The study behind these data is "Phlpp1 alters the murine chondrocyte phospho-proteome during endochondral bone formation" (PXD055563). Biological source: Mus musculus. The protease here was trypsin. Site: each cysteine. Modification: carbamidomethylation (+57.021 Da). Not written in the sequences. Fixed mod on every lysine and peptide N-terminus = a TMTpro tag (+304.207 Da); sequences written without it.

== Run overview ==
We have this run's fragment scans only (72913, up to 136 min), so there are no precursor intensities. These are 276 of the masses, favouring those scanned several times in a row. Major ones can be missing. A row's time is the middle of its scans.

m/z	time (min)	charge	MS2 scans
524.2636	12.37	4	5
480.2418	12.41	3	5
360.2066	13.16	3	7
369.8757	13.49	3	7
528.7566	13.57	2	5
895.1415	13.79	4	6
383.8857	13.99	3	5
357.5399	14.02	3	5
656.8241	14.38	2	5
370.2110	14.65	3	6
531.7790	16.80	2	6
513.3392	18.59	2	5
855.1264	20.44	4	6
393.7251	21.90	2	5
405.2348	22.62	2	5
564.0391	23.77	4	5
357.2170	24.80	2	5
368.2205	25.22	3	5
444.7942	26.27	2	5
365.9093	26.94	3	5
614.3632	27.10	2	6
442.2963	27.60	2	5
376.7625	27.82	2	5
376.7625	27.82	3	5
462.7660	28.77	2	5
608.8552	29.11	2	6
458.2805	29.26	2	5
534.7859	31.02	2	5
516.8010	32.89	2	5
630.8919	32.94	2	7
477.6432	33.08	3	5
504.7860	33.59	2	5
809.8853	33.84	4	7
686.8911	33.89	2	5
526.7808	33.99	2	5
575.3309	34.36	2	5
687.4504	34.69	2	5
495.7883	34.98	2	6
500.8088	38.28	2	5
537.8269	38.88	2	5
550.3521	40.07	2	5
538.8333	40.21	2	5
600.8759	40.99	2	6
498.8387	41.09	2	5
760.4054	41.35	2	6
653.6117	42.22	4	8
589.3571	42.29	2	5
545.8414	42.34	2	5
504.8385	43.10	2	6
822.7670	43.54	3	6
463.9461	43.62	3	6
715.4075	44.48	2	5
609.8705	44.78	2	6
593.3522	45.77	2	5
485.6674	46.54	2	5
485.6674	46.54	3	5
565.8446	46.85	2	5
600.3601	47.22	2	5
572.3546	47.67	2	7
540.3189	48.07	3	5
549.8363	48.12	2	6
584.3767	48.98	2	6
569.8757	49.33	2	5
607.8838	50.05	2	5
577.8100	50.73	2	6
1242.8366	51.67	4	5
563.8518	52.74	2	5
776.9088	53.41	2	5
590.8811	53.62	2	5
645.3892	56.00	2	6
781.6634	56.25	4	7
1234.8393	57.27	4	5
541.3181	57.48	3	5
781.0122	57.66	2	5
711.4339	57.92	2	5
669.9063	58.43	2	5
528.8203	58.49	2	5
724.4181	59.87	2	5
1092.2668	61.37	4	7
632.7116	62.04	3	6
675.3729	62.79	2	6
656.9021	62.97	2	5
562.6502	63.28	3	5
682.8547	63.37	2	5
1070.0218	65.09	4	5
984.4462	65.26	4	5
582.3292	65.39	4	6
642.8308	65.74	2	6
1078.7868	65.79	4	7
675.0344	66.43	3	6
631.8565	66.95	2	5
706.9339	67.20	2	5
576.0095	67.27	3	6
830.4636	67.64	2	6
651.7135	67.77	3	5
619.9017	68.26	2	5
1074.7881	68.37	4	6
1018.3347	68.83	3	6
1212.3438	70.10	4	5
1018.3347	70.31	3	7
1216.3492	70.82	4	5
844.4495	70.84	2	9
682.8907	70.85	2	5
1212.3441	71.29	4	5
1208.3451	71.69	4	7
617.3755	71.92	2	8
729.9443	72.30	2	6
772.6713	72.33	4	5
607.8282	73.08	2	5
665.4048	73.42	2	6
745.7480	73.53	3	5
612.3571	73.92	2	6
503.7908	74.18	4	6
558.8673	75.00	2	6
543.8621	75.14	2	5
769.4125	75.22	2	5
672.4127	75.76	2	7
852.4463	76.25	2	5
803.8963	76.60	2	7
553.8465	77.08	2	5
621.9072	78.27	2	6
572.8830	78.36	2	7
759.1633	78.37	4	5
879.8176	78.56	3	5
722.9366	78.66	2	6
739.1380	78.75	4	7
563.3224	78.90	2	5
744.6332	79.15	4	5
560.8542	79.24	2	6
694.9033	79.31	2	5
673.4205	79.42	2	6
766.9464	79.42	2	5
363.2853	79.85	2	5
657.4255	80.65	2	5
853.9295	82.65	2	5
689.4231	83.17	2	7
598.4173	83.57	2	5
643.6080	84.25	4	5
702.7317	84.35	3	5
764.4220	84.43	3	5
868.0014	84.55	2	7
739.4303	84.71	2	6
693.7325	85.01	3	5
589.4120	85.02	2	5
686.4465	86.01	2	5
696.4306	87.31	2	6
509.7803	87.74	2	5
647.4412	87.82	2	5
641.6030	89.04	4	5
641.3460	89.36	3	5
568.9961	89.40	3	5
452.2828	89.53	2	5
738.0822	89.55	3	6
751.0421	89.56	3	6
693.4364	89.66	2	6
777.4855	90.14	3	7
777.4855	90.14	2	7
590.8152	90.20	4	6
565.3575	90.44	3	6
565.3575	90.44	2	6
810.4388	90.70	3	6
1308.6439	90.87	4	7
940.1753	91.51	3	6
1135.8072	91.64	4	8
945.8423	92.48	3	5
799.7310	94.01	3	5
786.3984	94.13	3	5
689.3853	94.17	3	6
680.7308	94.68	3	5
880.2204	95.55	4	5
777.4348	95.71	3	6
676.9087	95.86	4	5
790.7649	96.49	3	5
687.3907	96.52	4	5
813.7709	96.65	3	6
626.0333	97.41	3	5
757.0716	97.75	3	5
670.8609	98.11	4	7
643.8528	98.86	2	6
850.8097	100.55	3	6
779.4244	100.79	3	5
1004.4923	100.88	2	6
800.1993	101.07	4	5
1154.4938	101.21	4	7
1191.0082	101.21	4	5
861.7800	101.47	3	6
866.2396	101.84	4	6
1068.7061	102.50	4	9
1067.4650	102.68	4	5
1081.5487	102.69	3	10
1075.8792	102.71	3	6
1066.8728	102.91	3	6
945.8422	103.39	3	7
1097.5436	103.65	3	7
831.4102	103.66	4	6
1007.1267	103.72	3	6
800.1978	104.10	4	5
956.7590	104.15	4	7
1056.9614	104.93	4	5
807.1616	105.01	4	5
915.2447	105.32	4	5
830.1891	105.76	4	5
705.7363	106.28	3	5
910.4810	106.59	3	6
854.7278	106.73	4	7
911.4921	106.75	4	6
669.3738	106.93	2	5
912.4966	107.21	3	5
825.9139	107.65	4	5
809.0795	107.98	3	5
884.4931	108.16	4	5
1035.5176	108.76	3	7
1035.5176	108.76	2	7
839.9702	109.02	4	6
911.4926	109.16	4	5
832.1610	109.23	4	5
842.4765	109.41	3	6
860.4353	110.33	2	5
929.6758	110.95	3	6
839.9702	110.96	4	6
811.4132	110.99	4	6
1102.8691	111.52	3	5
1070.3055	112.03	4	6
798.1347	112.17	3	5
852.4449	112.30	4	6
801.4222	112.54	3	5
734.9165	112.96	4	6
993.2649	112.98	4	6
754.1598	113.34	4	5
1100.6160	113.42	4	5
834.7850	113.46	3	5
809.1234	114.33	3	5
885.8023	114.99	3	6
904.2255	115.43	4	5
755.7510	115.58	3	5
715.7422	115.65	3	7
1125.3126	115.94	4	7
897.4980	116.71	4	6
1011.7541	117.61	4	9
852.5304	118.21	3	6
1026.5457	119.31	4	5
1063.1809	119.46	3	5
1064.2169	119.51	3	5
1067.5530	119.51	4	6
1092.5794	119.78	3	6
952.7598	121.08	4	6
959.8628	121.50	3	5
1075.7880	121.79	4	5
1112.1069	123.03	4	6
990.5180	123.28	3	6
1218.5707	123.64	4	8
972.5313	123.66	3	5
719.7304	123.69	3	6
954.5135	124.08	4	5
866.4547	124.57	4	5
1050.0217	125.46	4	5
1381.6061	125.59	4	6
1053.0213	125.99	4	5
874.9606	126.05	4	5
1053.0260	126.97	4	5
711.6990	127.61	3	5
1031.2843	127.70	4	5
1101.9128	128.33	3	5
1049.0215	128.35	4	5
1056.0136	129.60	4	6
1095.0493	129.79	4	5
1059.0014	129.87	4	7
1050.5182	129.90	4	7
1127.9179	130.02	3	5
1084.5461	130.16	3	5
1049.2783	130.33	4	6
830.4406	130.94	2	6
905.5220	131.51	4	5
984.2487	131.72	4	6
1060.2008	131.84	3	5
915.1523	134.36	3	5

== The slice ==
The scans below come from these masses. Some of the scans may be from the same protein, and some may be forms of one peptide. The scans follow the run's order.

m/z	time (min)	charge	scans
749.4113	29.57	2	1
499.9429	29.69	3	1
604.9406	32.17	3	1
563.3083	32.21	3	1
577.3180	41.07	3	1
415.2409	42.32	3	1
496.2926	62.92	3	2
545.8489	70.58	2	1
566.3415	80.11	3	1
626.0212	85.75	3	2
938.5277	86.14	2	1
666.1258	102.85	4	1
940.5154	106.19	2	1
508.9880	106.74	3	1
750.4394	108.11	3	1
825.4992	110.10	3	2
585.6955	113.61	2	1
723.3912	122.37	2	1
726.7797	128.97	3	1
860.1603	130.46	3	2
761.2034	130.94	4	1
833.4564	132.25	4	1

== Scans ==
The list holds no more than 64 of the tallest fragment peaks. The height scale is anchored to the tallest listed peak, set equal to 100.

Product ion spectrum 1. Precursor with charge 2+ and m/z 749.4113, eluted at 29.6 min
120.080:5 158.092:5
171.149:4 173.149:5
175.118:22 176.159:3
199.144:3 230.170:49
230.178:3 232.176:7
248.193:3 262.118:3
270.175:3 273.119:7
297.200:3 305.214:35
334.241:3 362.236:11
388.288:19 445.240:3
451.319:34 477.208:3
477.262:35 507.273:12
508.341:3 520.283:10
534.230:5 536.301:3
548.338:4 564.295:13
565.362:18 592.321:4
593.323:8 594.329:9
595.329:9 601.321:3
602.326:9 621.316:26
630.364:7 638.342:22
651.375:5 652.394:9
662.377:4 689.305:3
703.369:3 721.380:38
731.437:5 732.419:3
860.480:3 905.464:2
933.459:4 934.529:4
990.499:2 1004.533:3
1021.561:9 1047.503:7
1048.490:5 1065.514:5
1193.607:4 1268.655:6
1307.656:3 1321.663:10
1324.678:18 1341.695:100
Interpretation: GDSGQPSNK
P(correct): 0.99
Lower-ranked matches: none in contention
Protein: RNA polymerase-associated protein LEO1 (Leo1, Q5XJE5)
Fragment assignments: 273.119 int SGQ, 305.214 tag ion, 334.241 a1, 362.236 b1, 451.319 y1, 477.262 b2, 536.301 a3, 548.338 y2-NH3, 564.295 b3, 565.362 y2, 593.323 a4, 621.316 b4, 652.394 y3, 731.437 y4-H2O, 732.419 y4-NH3, 860.480 y5-NH3, 905.464 a7, 933.459 b7, 934.529 y6, 1004.533 y7-NH3, 1021.561 y7, 1047.503 b8

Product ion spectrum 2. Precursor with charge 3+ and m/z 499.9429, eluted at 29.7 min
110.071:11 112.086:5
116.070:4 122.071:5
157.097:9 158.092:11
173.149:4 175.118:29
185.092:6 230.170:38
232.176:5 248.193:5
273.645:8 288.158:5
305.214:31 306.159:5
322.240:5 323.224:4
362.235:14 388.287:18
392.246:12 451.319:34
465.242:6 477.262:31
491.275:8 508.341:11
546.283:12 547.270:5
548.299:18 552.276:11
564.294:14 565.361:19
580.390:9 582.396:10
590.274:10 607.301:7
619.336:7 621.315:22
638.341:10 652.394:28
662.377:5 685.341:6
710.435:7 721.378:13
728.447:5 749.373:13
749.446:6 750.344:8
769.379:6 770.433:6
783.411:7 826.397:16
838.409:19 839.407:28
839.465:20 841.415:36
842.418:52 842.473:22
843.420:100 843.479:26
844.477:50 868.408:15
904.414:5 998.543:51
The same neutral mass as scan 1, at another charge and at about the same time. Recurring here: that scan's b1, b2, b3, b4, y1, y2 and y3.
Interpretation: GDSGQPSNK
P(correct): 0.99
Lower-ranked matches: none in contention
Protein: RNA polymerase-associated protein LEO1 (Leo1, Q5XJE5)
Fragment assignments: 305.214 tag ion, 362.235 b1, 451.319 y1, 477.262 b2, 546.283 b3-H2O, 564.294 b3, 565.361 y2, 621.315 b4, 652.394 y3, 721.378 a5, 749.373 b5, 749.446 y4

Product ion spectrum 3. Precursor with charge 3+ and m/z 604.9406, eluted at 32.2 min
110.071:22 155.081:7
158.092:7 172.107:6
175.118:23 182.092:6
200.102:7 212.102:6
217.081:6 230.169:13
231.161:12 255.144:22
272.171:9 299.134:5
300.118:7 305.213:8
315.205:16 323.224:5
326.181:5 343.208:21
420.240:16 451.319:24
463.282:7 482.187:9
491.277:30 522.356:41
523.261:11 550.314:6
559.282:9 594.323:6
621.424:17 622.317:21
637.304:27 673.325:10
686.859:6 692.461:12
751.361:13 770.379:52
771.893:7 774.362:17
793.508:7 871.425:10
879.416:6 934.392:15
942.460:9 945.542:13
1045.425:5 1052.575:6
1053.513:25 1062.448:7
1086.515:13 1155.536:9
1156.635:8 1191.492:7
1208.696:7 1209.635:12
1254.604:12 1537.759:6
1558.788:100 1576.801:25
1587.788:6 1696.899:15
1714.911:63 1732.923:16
Interpretation: DAMEQCHNYNAR
P(correct): 0.99
Lower-ranked matches: none in contention
Protein: Zinc finger protein ubi-d4 (Dpf2, Q61103)
Fragment assignments: 110.071 immonium H, 158.092 y1-NH3, 175.118 y1, 305.213 tag ion, 420.240 b1, 463.282 a2, 491.277 b2, 523.261 y4, 594.323 a3, 622.317 b3, 637.304 y5, 751.361 b4, 774.362 y6, 879.416 b5, 934.392 y7, 1045.425 y8-NH3, 1062.448 y8, 1191.492 y9

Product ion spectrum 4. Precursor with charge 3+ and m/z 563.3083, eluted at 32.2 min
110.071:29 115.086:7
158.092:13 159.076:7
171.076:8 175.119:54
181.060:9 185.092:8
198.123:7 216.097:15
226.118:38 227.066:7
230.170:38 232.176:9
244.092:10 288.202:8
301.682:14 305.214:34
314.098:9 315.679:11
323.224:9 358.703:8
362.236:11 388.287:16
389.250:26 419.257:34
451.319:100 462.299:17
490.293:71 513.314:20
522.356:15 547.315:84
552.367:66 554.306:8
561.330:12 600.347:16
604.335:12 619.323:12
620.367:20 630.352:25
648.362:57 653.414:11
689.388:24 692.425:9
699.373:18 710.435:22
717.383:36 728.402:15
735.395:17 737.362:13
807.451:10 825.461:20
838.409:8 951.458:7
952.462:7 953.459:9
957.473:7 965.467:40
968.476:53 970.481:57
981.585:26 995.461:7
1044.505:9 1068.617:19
Interpretation: GGAGTSQDGTTK
P(correct): 0.99
Lower-ranked matches: none in contention
Protein: Nuclear RNA export factor 1 (Nxf1, Q99JX7)
Fragment assignments: 159.076 int GT, 216.097 int SQ, 244.092 int QD, 305.214 tag ion, 362.236 b1, 419.257 b2, 451.319 y1, 462.299 a3, 490.293 b3, 547.315 b4, 552.367 y2, 620.367 a5, 630.352 b5-H2O, 648.362 b5, 653.414 y3, 692.425 y4-H2O, 710.435 y4, 717.383 b6-H2O, 735.395 b6, 807.451 y5-H2O, 825.461 y5

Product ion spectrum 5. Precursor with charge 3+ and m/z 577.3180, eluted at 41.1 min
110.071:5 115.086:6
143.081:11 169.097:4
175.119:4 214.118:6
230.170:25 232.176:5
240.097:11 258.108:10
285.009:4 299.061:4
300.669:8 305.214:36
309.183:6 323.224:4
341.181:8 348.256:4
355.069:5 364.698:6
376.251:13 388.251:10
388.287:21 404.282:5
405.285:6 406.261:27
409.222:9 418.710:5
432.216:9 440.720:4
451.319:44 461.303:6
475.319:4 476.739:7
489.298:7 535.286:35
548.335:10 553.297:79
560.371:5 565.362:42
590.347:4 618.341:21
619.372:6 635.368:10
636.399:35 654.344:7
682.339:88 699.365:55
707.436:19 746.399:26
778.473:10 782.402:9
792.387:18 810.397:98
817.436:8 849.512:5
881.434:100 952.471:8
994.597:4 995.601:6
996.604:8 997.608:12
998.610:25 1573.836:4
Interpretation: TM[Oxidation]EQAAAAANK
P(correct): 0.99
Lower-ranked matches: none in contention
Protein: U2 small nuclear ribonucleoprotein B'' (Snrpb2, Q9CQI7)
Fragment assignments: 115.086 int AA-CO, 143.081 int AA, 214.118 int AAA, 240.097 int EQ-H2O, 258.108 int EQ, 305.214 tag ion, 406.261 b1, 451.319 y1, 489.298 b2-CH4SO, 535.286 b2-H2O, 548.335 y2-NH3, 553.297 b2, 565.362 y2, 618.341 b3-CH4SO, 619.372 y3-NH3, 636.399 y3, 654.344 a3, 682.339 b3, 707.436 y4, 746.399 b4-CH4SO, 778.473 y5, 782.402 a4, 792.387 b4-H2O, 810.397 b4, 817.436 b5-CH4SO, 849.512 y6, 881.434 b5, 952.471 b6

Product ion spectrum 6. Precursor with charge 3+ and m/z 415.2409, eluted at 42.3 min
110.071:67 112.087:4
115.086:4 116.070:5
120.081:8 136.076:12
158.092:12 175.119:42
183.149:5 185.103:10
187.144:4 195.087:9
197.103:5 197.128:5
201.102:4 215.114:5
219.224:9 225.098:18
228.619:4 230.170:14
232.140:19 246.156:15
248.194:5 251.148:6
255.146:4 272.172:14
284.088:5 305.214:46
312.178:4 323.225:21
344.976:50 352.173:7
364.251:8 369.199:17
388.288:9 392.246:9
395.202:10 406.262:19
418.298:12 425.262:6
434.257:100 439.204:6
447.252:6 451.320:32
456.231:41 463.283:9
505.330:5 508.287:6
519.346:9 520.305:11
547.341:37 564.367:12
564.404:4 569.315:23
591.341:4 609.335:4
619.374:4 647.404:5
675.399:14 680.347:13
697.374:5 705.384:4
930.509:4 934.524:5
Interpretation: ELQLSHGR
P(correct): 0.99
Lower-ranked matches: none in contention
Protein: Germinal-center associated nuclear protein (Mcm3ap, Q9WUU9)
Fragment assignments: 110.071 immonium H, 112.087 immonium R-NH3, 158.092 y1-NH3, 175.119 y1, 185.103 y3^2, 195.087 int HG, 197.103 int SH-CO, 215.114 y2-NH3, 225.098 int SH, 228.619 y4^2, 232.140 y2, 305.214 tag ion, 352.173 y3-NH3, 369.199 y3, 395.202 int LSHG, 406.262 a1, 434.257 b1, 439.204 y4-NH3, 456.231 y4, 519.346 a2, 547.341 b2, 569.315 y5, 647.404 a3, 675.399 b3, 680.347 y6-NH3, 697.374 y6

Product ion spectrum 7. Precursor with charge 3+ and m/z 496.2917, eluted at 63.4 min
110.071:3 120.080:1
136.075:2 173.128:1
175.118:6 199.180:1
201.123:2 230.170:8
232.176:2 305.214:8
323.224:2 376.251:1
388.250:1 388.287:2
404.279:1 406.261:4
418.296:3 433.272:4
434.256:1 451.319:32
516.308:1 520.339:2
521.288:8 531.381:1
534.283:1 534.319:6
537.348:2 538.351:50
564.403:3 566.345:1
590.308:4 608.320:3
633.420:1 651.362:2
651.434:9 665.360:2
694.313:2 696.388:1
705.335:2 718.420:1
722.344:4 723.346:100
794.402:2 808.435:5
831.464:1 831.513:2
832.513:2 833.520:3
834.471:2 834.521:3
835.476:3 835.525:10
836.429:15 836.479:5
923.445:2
Interpretation: TDSDIISK
P(correct): 0.99
Lower-ranked matches: none in contention
Protein: U2 small nuclear ribonucleoprotein B'' (Snrpb2, Q9CQI7)
Fragment assignments: 173.128 int IS-CO, 201.123 int IS, 305.214 tag ion, 406.261 b1, 451.319 y1, 520.339 y2-H2O, 521.288 b2, 538.351 y2, 590.308 b3-H2O, 608.320 b3, 633.420 y3-H2O, 651.434 y3, 705.335 b4-H2O, 723.346 b4, 808.435 a5, 836.429 b5

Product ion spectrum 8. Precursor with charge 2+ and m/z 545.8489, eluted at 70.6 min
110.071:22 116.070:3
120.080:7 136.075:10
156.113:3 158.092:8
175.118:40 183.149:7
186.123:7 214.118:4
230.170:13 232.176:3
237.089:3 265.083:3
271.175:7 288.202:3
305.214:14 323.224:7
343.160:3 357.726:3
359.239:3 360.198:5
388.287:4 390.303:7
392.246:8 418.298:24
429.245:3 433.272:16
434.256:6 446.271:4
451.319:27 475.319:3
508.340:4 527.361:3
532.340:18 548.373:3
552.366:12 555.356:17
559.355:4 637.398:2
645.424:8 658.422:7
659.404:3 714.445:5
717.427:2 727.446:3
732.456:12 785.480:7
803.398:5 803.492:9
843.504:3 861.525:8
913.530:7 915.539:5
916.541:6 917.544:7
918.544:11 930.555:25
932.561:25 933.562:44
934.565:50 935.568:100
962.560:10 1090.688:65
Interpretation: QVLSALR
P(correct): 0.99
Lower-ranked matches: none in contention
Protein: Armadillo repeat-containing protein 6 (Armc6, Q8BNU0)
Fragment assignments: 158.092 y1-NH3, 175.118 y1, 271.175 y2-NH3, 288.202 y2, 305.214 tag ion, 359.239 y3, 429.245 y4-NH3, 433.272 b1, 446.271 y4, 532.340 b2, 559.355 y5, 645.424 b3, 658.422 y6, 714.445 b4-H2O, 732.456 b4, 785.480 b5-H2O, 803.492 b5, 1090.688 precursor

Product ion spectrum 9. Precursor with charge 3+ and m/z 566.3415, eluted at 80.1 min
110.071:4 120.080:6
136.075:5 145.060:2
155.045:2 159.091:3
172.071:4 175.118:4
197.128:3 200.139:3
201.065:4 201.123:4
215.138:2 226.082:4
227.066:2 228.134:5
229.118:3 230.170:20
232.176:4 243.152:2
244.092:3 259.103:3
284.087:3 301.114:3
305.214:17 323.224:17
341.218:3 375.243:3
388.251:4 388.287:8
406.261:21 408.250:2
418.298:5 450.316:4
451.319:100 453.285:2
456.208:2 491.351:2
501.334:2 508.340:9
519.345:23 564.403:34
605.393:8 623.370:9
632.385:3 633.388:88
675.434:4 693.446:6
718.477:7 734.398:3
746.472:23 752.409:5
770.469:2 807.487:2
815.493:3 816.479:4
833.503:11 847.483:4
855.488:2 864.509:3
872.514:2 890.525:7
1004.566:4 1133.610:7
Interpretation: TLNLSGNELK
P(correct): 0.99
Lower-ranked matches: none in contention
Protein: Nuclear RNA export factor 1 (Nxf1, Q99JX7)
Fragment assignments: 145.060 int SG, 172.071 int GN, 200.139 int LN-CO, 201.123 int LS, 226.082 int NE-H2O, 228.134 int LN, 244.092 int NE, 259.103 int SGN, 301.114 int GNE, 305.214 tag ion, 341.218 int LNL, 406.261 b1, 451.319 y1, 491.351 a2, 501.334 b2-H2O, 519.345 b2, 564.403 y2, 605.393 a3, 633.388 b3, 675.434 y3-H2O, 693.446 y3, 718.477 a4, 746.472 b4, 807.487 y4, 815.493 b5-H2O, 816.479 b5-NH3, 833.503 b5, 847.483 y5-NH3, 864.509 y5, 872.514 b6-H2O, 890.525 b6, 1004.566 b7, 1133.610 b8

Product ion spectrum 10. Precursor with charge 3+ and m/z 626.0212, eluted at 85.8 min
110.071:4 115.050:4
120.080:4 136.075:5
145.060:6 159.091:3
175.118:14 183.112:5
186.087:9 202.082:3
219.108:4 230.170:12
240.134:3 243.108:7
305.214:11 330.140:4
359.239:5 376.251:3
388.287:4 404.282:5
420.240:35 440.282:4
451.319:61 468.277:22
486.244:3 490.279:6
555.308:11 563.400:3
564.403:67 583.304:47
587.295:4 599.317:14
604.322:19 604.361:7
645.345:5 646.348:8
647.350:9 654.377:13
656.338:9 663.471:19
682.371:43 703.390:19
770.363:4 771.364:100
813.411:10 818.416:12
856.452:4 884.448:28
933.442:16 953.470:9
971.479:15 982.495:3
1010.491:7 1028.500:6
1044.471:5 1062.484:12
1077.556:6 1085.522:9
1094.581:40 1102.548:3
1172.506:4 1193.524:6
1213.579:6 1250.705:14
Interpretation: YMGDLSGGQVLK
P(correct): 0.99
Lower-ranked matches: none in contention
Protein: Heme oxygenase 2 (Hmox2, O70252)
Fragment assignments: 115.050 int GG, 136.075 immonium Y, 145.060 int SG, 186.087 int GQ, 202.082 int SGG, 243.108 int GGQ, 305.214 tag ion, 330.140 int SGGQ, 440.282 a1, 451.319 y1, 468.277 b1, 564.403 y2, 599.317 b2, 656.338 b3, 663.471 y3, 771.364 b4, 856.452 a5, 884.448 b5, 953.470 b6-H2O, 971.479 b6, 1010.491 b7-H2O, 1028.500 b7, 1085.522 b8, 1213.579 b9
Another precursor seems to contribute: DYVMEDDVNMAIR, charge 3, m/z 625.64; its peaks: 175.118 y1, 359.239 y3, 490.279 y4, 583.304 b2, 604.322 y5, 682.371 b3, 703.390 y6, 813.411 b4, 818.416 y7, 933.442 y8, 1062.484 y9, 1172.506 b7, 1193.524 y10

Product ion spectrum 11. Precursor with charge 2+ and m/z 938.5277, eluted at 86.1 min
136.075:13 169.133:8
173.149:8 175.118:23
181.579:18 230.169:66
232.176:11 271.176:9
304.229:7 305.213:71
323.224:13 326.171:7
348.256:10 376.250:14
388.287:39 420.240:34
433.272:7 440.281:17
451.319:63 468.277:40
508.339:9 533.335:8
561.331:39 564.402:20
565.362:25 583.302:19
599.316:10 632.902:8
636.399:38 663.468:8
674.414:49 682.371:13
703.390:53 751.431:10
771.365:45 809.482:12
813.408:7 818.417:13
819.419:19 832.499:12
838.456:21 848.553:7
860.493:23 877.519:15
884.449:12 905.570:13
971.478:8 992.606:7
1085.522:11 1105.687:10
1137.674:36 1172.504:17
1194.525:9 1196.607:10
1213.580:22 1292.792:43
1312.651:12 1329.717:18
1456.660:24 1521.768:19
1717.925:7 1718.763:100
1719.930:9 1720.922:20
The same neutral mass as scan 10, in a different charge state and at about the same time. Recurring here: scan 10's b4, b5, b6, b8, b9, y1, y2 and y3.
Interpretation: YMGDLSGGQVLK
P(correct): 0.99
Lower-ranked matches: none in contention
Protein: Heme oxygenase 2 (Hmox2, O70252)
Fragment assignments: 136.075 immonium Y, 305.213 tag ion, 440.281 a1, 451.319 y1, 468.277 b1, 564.402 y2, 599.316 b2, 663.468 y3, 771.365 b4, 848.553 y5, 884.449 b5, 905.570 y6, 971.478 b6, 992.606 y7, 1085.522 b8, 1105.687 y8, 1213.580 b9, 1312.651 b10
Another precursor seems to contribute: DYVMEDDVNMAIR, charge 2, m/z 937.95; its peaks: 175.118 y1, 583.302 b2, 682.371 b3, 703.390 y6, 813.408 b4, 818.417 y7, 1172.504 b7

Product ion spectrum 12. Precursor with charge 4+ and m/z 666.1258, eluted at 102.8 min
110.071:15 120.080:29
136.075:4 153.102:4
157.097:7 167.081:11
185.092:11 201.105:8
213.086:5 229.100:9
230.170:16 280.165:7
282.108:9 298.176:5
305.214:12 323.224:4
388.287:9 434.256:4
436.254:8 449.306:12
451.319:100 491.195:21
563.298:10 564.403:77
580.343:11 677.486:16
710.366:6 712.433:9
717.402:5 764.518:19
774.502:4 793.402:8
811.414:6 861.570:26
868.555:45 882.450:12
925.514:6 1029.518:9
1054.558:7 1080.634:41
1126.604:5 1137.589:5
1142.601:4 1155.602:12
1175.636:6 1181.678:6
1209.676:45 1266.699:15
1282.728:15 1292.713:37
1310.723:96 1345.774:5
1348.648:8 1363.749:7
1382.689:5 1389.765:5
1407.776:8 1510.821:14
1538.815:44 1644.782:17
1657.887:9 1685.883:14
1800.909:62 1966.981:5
Interpretation: MKPDETPMFDPSLLK
P(correct): 0.99
Lower-ranked matches: none in contention
Protein: Glucosamine 6-phosphate N-acetyltransferase (Gnpnat1, Q9JK38)
Fragment assignments: 120.080 immonium F, 157.097 int PS-CO, 167.081 int PS-H2O, 185.092 int PS, 201.105 int PM-CO, 213.086 int PD, 229.100 int PM, 280.165 int PSL-H2O, 298.176 int PSL, 305.214 tag ion, 436.254 b1, 451.319 y1, 491.195 int PMFD, 564.403 y2, 677.486 y3, 764.518 y4, 861.570 y5, 868.555 b2, 1080.634 b4, 1181.678 a5, 1209.676 b5, 1282.728 a6, 1292.713 b6-H2O, 1310.723 b6, 1389.765 b7-H2O, 1407.776 b7, 1510.821 a8, 1538.815 b8, 1657.887 a9, 1685.883 b9, 1800.909 b10, 1966.981 b12-H2O

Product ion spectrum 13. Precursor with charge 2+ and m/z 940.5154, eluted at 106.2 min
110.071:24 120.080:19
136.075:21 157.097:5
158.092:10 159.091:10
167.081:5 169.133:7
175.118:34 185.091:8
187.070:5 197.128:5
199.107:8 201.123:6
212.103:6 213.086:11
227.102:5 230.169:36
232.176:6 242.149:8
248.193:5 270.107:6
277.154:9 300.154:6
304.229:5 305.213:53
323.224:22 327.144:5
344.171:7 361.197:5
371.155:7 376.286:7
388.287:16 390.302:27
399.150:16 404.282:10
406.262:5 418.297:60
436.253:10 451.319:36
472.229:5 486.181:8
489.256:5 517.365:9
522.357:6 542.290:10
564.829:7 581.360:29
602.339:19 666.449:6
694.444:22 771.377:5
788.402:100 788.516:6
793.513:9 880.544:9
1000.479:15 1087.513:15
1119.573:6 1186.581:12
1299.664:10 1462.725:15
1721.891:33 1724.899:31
Interpretation: LYLVSPDGEIQWR
P(correct): 0.99
Lower-ranked matches: none in contention
Protein: E3 ubiquitin-protein ligase TRIM56 (Trim56, Q80VI1)
Fragment assignments: 136.075 immonium Y, 157.097 int SP-CO, 158.092 y1-NH3, 159.091 immonium W, 167.081 int SP-H2O, 175.118 y1, 185.091 int SP, 187.070 int GE, 213.086 int PD, 242.149 int IQ, 270.107 int PDG, 277.154 int YL, 300.154 int GEI, 305.213 tag ion, 344.171 y2-NH3, 361.197 y2, 390.302 a1, 399.150 int PDGE, 418.297 b1, 472.229 y3-NH3, 489.256 y3, 581.360 b2, 602.339 y4, 666.449 a3, 694.444 b3, 771.377 y6-NH3, 788.402 y6, 793.513 b4, 880.544 b5, 1000.479 y8, 1087.513 y9, 1186.581 y10, 1299.664 y11, 1462.725 y12

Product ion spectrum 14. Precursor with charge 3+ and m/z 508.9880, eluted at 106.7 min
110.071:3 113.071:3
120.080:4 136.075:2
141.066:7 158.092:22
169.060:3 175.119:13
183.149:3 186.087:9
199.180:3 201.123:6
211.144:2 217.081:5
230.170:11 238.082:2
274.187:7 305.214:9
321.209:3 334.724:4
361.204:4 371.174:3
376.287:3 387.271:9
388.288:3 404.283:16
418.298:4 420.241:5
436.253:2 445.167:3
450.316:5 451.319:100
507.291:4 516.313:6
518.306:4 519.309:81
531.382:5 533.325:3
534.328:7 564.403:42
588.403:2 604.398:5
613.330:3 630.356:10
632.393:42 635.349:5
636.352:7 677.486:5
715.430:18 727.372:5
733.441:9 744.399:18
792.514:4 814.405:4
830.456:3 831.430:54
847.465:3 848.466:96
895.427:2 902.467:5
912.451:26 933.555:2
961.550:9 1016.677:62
Interpretation: VDITDLIK
P(correct): 0.99
Lower-ranked matches: none in contention
Protein: TBC1 domain family member 8B (Tbc1d8b, A3KGB4)
Fragment assignments: 217.081 int TD, 305.214 tag ion, 376.287 a1, 404.283 b1, 451.319 y1, 519.309 b2, 564.403 y2, 604.398 a3, 632.393 b3, 677.486 y3, 715.430 b4-H2O, 733.441 b4, 792.514 y4, 830.456 b5-H2O, 848.466 b5, 933.555 a6, 961.550 b6

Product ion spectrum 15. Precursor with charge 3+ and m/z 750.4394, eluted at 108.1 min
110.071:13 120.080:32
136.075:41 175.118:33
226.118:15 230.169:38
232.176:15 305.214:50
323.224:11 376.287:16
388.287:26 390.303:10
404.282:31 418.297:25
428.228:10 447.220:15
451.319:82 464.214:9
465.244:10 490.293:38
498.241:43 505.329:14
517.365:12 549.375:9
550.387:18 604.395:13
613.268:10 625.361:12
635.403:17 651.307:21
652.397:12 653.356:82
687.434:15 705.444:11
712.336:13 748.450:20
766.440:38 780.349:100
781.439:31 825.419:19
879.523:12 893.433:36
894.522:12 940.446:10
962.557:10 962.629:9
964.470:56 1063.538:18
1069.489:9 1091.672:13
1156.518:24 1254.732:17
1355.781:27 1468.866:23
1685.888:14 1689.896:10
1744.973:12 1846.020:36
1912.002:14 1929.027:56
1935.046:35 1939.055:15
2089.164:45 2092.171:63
Interpretation: VTFELTYEELLKR
P(correct): 0.99
Lower-ranked matches: none in contention
Protein: Inter-alpha-trypsin inhibitor heavy chain H3 (Itih3, Q61704)
Fragment assignments: 120.080 immonium F, 136.075 immonium Y, 175.118 y1, 305.214 tag ion, 376.287 a1, 404.282 b1, 505.329 b2, 652.397 b3, 781.439 b4, 894.522 b5, 962.629 y5, 1091.672 y6, 1254.732 y7, 1355.781 y8, 1468.866 y9, 1744.973 y11, 1846.020 y12
Another precursor seems to contribute: CGEEIAVQFVDM[Oxidation]VK, charge 3, m/z 750.40; its peaks: 451.319 y1, 550.387 y2, 651.307 b3, 780.349 b4, 893.433 b5, 964.470 b6, 1063.538 b7

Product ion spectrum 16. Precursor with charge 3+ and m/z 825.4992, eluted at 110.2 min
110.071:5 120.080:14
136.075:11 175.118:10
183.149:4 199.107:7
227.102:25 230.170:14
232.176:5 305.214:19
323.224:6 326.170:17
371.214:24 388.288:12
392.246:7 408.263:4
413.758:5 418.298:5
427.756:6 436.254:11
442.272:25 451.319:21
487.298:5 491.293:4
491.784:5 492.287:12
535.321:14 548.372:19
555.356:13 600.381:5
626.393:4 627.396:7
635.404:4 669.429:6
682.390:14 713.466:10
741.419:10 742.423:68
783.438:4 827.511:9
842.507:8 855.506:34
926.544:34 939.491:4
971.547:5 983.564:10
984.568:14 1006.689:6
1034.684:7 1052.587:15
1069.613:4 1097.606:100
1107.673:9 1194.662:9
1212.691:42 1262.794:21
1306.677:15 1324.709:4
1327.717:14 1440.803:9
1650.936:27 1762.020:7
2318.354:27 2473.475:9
Interpretation: SKPILDLGAEELILQAR
P(correct): 0.99
Lower-ranked matches: none in contention
Protein: Armadillo repeat-containing protein 6 (Armc6, Q8BNU0)
Fragment assignments: 175.118 y1, 305.214 tag ion, 392.246 b1, 487.298 y4, 600.381 y5, 713.466 y6, 842.507 y7, 971.547 y8, 1006.689 a4, 1034.684 b4, 1212.691 y11, 1262.794 b6, 1327.717 y12, 1440.803 y13, 1650.936 y15, 1762.020 b11

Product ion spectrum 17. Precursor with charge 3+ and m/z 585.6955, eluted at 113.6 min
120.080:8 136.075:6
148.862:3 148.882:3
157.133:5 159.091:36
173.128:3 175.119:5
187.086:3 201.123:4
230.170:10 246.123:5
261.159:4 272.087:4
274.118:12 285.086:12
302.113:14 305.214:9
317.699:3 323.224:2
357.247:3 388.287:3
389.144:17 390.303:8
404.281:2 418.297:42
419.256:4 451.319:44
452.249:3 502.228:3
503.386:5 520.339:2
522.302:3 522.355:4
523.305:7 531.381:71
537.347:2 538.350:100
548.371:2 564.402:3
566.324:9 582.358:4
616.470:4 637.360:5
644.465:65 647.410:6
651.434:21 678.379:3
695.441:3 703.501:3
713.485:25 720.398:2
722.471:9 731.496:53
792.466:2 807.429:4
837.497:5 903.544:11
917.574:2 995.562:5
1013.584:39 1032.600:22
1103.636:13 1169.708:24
Interpretation: LIISWDAISK isolated at M+1
P(correct): 0.99
Lower-ranked matches: none in contention
Protein: TBC1 domain family member 8B (Tbc1d8b, A3KGB4)
Fragment assignments: 159.091 immonium W, 173.128 int IS-CO, 201.123 int IS, 246.123 int SW-CO, 274.118 int SW, 302.113 int WD, 305.214 tag ion, 389.144 int SWD, 390.303 a1, 418.297 b1, 419.256 y5^2, 451.319 y1, 502.228 int ISWD, 503.386 a2, 520.339 y2-H2O, 531.381 b2, 538.350 y2, 616.470 a3, 644.465 b3, 651.434 y3, 703.501 a4, 713.485 b4-H2O, 722.471 y4, 731.496 b4, 837.497 y5, 917.574 b5, 1032.600 b6, 1103.636 b7

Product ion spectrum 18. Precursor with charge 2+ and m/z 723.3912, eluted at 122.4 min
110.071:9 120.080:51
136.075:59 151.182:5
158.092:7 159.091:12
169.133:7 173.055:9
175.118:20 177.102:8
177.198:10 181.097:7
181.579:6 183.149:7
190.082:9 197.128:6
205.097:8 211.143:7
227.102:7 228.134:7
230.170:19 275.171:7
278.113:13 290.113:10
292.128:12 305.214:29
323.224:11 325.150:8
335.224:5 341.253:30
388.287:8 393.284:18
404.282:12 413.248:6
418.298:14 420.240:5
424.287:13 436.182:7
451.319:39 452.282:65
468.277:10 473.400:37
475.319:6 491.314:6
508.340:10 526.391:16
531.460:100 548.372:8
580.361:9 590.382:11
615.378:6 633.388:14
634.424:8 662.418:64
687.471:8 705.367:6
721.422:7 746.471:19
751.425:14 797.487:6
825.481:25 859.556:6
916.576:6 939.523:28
Interpretation: FPLYNLGFGN
P(correct): 0.98
Lower-ranked matches: none in contention
Protein: Inter-alpha-trypsin inhibitor heavy chain H3 (Itih3, Q61704)
Fragment assignments: 120.080 immonium F, 136.075 immonium Y, 173.055 y2-NH3, 190.082 y2, 305.214 tag ion, 424.287 a1, 452.282 b1, 634.424 a3, 662.418 b3, 797.487 a4, 825.481 b4, 939.523 b5

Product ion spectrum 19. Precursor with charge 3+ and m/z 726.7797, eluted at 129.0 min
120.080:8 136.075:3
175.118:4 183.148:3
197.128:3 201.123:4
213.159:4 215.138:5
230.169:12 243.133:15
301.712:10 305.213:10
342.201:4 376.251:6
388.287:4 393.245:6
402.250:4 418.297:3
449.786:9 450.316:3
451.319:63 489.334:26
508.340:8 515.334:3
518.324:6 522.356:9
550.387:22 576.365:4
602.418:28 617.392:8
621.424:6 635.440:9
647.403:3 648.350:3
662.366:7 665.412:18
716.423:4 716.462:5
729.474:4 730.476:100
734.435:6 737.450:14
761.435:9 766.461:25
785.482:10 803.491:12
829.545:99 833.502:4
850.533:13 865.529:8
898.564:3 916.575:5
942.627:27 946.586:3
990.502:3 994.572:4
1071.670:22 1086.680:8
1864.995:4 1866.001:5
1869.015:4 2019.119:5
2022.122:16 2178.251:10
Interpretation: ALIQVLELEVTDVK
P(correct): 0.99
Lower-ranked matches: none in contention
Protein: TELO2-interacting protein 1 homolog (Tti1, Q91V83)
Fragment assignments: 201.123 int VT, 213.159 int VL, 215.138 int LE-CO, 243.133 int LE, 305.213 tag ion, 342.201 int VLE, 376.251 b1, 451.319 y1, 489.334 b2, 550.387 y2, 602.418 b3, 647.403 y3-H2O, 665.412 y3, 730.476 b4, 766.461 y4, 829.545 b5, 865.529 y5, 942.627 b6, 994.572 y6, 1071.670 b7
Another precursor seems to contribute: SALASVIM[Oxidation]GLSPILGK, charge 3, m/z 727.78; its peaks: 508.340 y2, 576.365 b3, 621.424 y3, 734.435 b5, 833.502 b6, 946.586 b7

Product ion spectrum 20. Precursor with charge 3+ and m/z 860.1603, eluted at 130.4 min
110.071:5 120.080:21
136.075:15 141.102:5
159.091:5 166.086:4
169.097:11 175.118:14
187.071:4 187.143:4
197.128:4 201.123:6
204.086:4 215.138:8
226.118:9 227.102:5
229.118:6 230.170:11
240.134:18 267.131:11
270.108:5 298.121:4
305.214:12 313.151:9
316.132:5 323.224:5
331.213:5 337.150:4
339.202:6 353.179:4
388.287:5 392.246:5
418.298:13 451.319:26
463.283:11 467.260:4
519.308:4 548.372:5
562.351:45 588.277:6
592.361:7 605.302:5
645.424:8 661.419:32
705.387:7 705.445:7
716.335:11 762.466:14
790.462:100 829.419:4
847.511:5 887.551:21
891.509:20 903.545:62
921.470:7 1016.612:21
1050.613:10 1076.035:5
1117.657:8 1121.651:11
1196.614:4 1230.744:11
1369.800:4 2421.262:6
Interpretation: LSSLGEVDATALTPELLLYIR
P(correct): 0.90
Lower-ranked matches: none in contention
Protein: Sec1 family domain-containing protein 2 (Scfd2, Q8BTY8)
Fragment assignments: 136.075 immonium Y, 175.118 y1, 305.214 tag ion, 418.298 b1, 592.361 b3, 705.445 b4, 762.466 b5, 891.509 b6, 1016.612 y8, 1117.657 y9, 1230.744 y10

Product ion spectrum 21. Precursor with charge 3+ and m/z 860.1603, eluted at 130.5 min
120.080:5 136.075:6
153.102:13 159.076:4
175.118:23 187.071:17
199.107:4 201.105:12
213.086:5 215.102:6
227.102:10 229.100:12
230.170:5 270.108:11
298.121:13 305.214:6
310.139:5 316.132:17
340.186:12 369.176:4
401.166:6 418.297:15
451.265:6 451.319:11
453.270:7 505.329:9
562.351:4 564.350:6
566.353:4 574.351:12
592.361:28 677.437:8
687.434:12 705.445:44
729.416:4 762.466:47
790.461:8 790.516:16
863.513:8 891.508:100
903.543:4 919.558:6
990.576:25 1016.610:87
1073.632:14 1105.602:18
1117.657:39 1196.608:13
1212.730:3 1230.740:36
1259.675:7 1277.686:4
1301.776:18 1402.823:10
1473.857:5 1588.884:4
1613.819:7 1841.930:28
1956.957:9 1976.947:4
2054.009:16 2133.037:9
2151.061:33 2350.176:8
Same precursor as scan 20 and at about the same time. Recurring here: that scan's b3, b4, b5, b6, y1, y8, y9 and y10.
Interpretation: LSSLGEVDATALTPELLLYIR
P(correct): 0.99
Lower-ranked matches: none in contention
Protein: Sec1 family domain-containing protein 2 (Scfd2, Q8BTY8)
Fragment assignments: 136.075 immonium Y, 159.076 int GE-CO, 175.118 y1, 187.071 int GE, 199.107 int TP, 215.102 int VD, 227.102 int PE, 305.214 tag ion, 340.186 int PEL, 401.166 int GEVD, 418.297 b1, 451.265 y3, 453.270 int PELL, 505.329 b2, 564.350 y4, 566.353 int PELLL, 574.351 b3-H2O, 592.361 b3, 677.437 y5, 687.434 b4-H2O, 705.445 b4, 729.416 int PELLLY, 762.466 b5, 790.516 y6, 863.513 a6, 891.508 b6, 919.558 y7, 990.576 b7, 1016.610 y8, 1105.602 b8, 1117.657 y9, 1212.730 y10-H2O, 1230.740 y10, 1259.675 b10-H2O, 1277.686 b10, 1301.776 y11, 1402.823 y12, 1473.857 y13, 1588.884 y14

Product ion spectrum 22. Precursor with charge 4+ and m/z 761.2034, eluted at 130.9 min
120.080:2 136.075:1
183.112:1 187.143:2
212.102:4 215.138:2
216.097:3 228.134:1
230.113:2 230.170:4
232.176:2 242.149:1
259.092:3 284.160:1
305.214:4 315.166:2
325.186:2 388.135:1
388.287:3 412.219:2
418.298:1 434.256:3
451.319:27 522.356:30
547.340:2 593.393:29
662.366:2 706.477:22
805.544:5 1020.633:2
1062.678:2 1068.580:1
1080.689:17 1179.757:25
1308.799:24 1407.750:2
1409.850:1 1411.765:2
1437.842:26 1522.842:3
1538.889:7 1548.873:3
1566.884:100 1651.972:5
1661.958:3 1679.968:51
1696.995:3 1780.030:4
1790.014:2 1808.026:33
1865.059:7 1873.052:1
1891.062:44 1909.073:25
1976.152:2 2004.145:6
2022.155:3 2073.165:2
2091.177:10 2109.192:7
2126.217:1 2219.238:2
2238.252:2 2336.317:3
Interpretation: ELTKVEEEIQTLSQVLAAK
P(correct): 0.99
Lower-ranked matches: none in contention
Protein: Tumor protein D52 (Tpd52, Q62393)
Fragment assignments: 187.143 int LT-CO, 212.102 int QT-H2O, 215.138 int LT, 216.097 int SQ, 228.134 int QV, 230.113 int QT, 242.149 int IQ, 259.092 int EE, 305.214 tag ion, 315.166 int SQV, 388.135 int EEE, 434.256 b1, 451.319 y1, 522.356 y2, 547.340 b2, 593.393 y3, 706.477 y4, 805.544 y5, 1020.633 y7, 1062.678 b4-H2O, 1080.689 b4, 1179.757 b5, 1308.799 b6, 1409.850 a7, 1437.842 b7, 1538.889 a8, 1548.873 b8-H2O, 1566.884 b8, 1651.972 a9, 1661.958 b9-H2O, 1679.968 b9, 1780.030 a10, 1790.014 b10-H2O, 1808.026 b10, 1891.062 b11-H2O, 1909.073 b11, 2004.145 b12-H2O, 2022.155 b12, 2091.177 b13-H2O, 2109.192 b13, 2219.238 b14-H2O, 2336.317 b15

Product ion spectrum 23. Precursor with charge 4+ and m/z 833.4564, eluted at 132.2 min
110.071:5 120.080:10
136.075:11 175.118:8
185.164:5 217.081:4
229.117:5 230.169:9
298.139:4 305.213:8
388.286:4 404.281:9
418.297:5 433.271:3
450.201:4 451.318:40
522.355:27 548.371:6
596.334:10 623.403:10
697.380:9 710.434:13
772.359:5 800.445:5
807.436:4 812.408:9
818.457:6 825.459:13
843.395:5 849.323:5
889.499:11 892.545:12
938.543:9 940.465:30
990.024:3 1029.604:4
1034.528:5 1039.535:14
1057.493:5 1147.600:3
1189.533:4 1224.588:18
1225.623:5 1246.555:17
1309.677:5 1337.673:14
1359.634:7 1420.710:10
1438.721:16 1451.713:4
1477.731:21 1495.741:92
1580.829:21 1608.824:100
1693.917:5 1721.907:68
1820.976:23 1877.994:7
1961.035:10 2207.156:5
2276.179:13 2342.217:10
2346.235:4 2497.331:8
Interpretation: RGYGEEGGGGLTGLLVGTLDSVLDSTAK
P(correct): 0.99
Lower-ranked matches: none in contention
Protein: TBC1 domain family member 8B (Tbc1d8b, A3KGB4)
Fragment assignments: 136.075 immonium Y, 229.117 int LD, 305.213 tag ion, 451.318 y1, 522.355 y2, 623.403 y3, 710.434 y4, 825.459 y5, 938.543 y6, 990.024 b18^2, 1147.600 b21^2, 1224.588 b10, 1309.677 a11, 1337.673 b11, 1420.710 b12-H2O, 1438.721 b12, 1477.731 b13-H2O, 1495.741 b13, 1580.829 a14, 1608.824 b14, 1693.917 a15, 1721.907 b15, 1820.976 b16, 1877.994 b17, 1961.035 b18-H2O, 2207.156 b20, 2276.179 b21-H2O
Another precursor seems to contribute: AGYTDQVVIGMDVAASEFYR, charge 3, m/z 832.75; its peaks: 175.118 y1, 433.271 b2, 596.334 b3, 697.380 b4, 772.359 y6, 812.408 b5, 843.395 y7, 940.465 b6, 1039.535 b7, 1057.493 y9

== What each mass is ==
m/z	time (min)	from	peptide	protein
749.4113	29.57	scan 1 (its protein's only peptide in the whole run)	GDSGQPSNK	Leo1 (rests on one peptide)
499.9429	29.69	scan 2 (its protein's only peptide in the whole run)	GDSGQPSNK	Leo1 (rests on one peptide)
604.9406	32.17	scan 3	DAMEQCHNYNAR	Dpf2
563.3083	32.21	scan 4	GGAGTSQDGTTK	Nxf1
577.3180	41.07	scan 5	TM[Oxidation]EQAAAAANK	Snrpb2
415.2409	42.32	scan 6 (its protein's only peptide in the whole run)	ELQLSHGR	Mcm3ap (rests on one peptide)
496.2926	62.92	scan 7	TDSDIISK	Snrpb2
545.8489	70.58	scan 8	QVLSALR	Armc6
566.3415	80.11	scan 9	TLNLSGNELK	Nxf1
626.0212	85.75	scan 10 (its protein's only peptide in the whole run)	YMGDLSGGQVLK	Hmox2 (rests on one peptide)
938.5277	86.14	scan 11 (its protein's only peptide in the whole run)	YMGDLSGGQVLK	Hmox2 (rests on one peptide)
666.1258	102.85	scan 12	MKPDETPMFDPSLLK	Gnpnat1
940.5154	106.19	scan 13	LYLVSPDGEIQWR	Trim56
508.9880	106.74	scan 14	VDITDLIK	Tbc1d8b
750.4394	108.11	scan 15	VTFELTYEELLKR	Itih3
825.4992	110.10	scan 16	SKPILDLGAEELILQAR	Armc6
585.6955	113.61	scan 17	LIISWDAISK isolated at M+1	Tbc1d8b
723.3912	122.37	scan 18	FPLYNLGFGN	Itih3
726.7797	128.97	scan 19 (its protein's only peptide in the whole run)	ALIQVLELEVTDVK	Tti1 (rests on one peptide)
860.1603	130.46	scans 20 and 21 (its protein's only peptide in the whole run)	LSSLGEVDATALTPELLLYIR	Scfd2 (rests on one peptide)
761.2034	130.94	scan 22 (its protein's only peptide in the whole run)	ELTKVEEEIQTLSQVLAAK	Tpd52 (rests on one peptide)
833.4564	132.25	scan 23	RGYGEEGGGGLTGLLVGTLDSVLDSTAK	Tbc1d8b

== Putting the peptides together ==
- Scans 4 and 9: 2 peptides of Nuclear RNA export factor 1 (Nxf1, Q99JX7). These scans cover residues 105-116 and 294-303 of its 618 residues.
- Scans 5 and 7: 2 peptides of U2 small nuclear ribonucleoprotein B'' (Snrpb2, Q9CQI7). These scans cover residues 86-93 and 112-122 of its 225 residues.
- Scans 8 and 16: 2 peptides of Armadillo repeat-containing protein 6 (Armc6, Q8BNU0). These scans cover residues 313-319 and 416-432 of its 468 residues.
- Scans 14, 17 and 23: 3 peptides of TBC1 domain family member 8B (Tbc1d8b, A3KGB4). These scans cover residues 32-59, 198-207 and 739-746 of its 1114 residues.
- Scans 15 and 18: 2 peptides of Inter-alpha-trypsin inhibitor heavy chain H3 (Itih3, Q61704). These scans cover residues 150-162 and 420-429 of its 889 residues.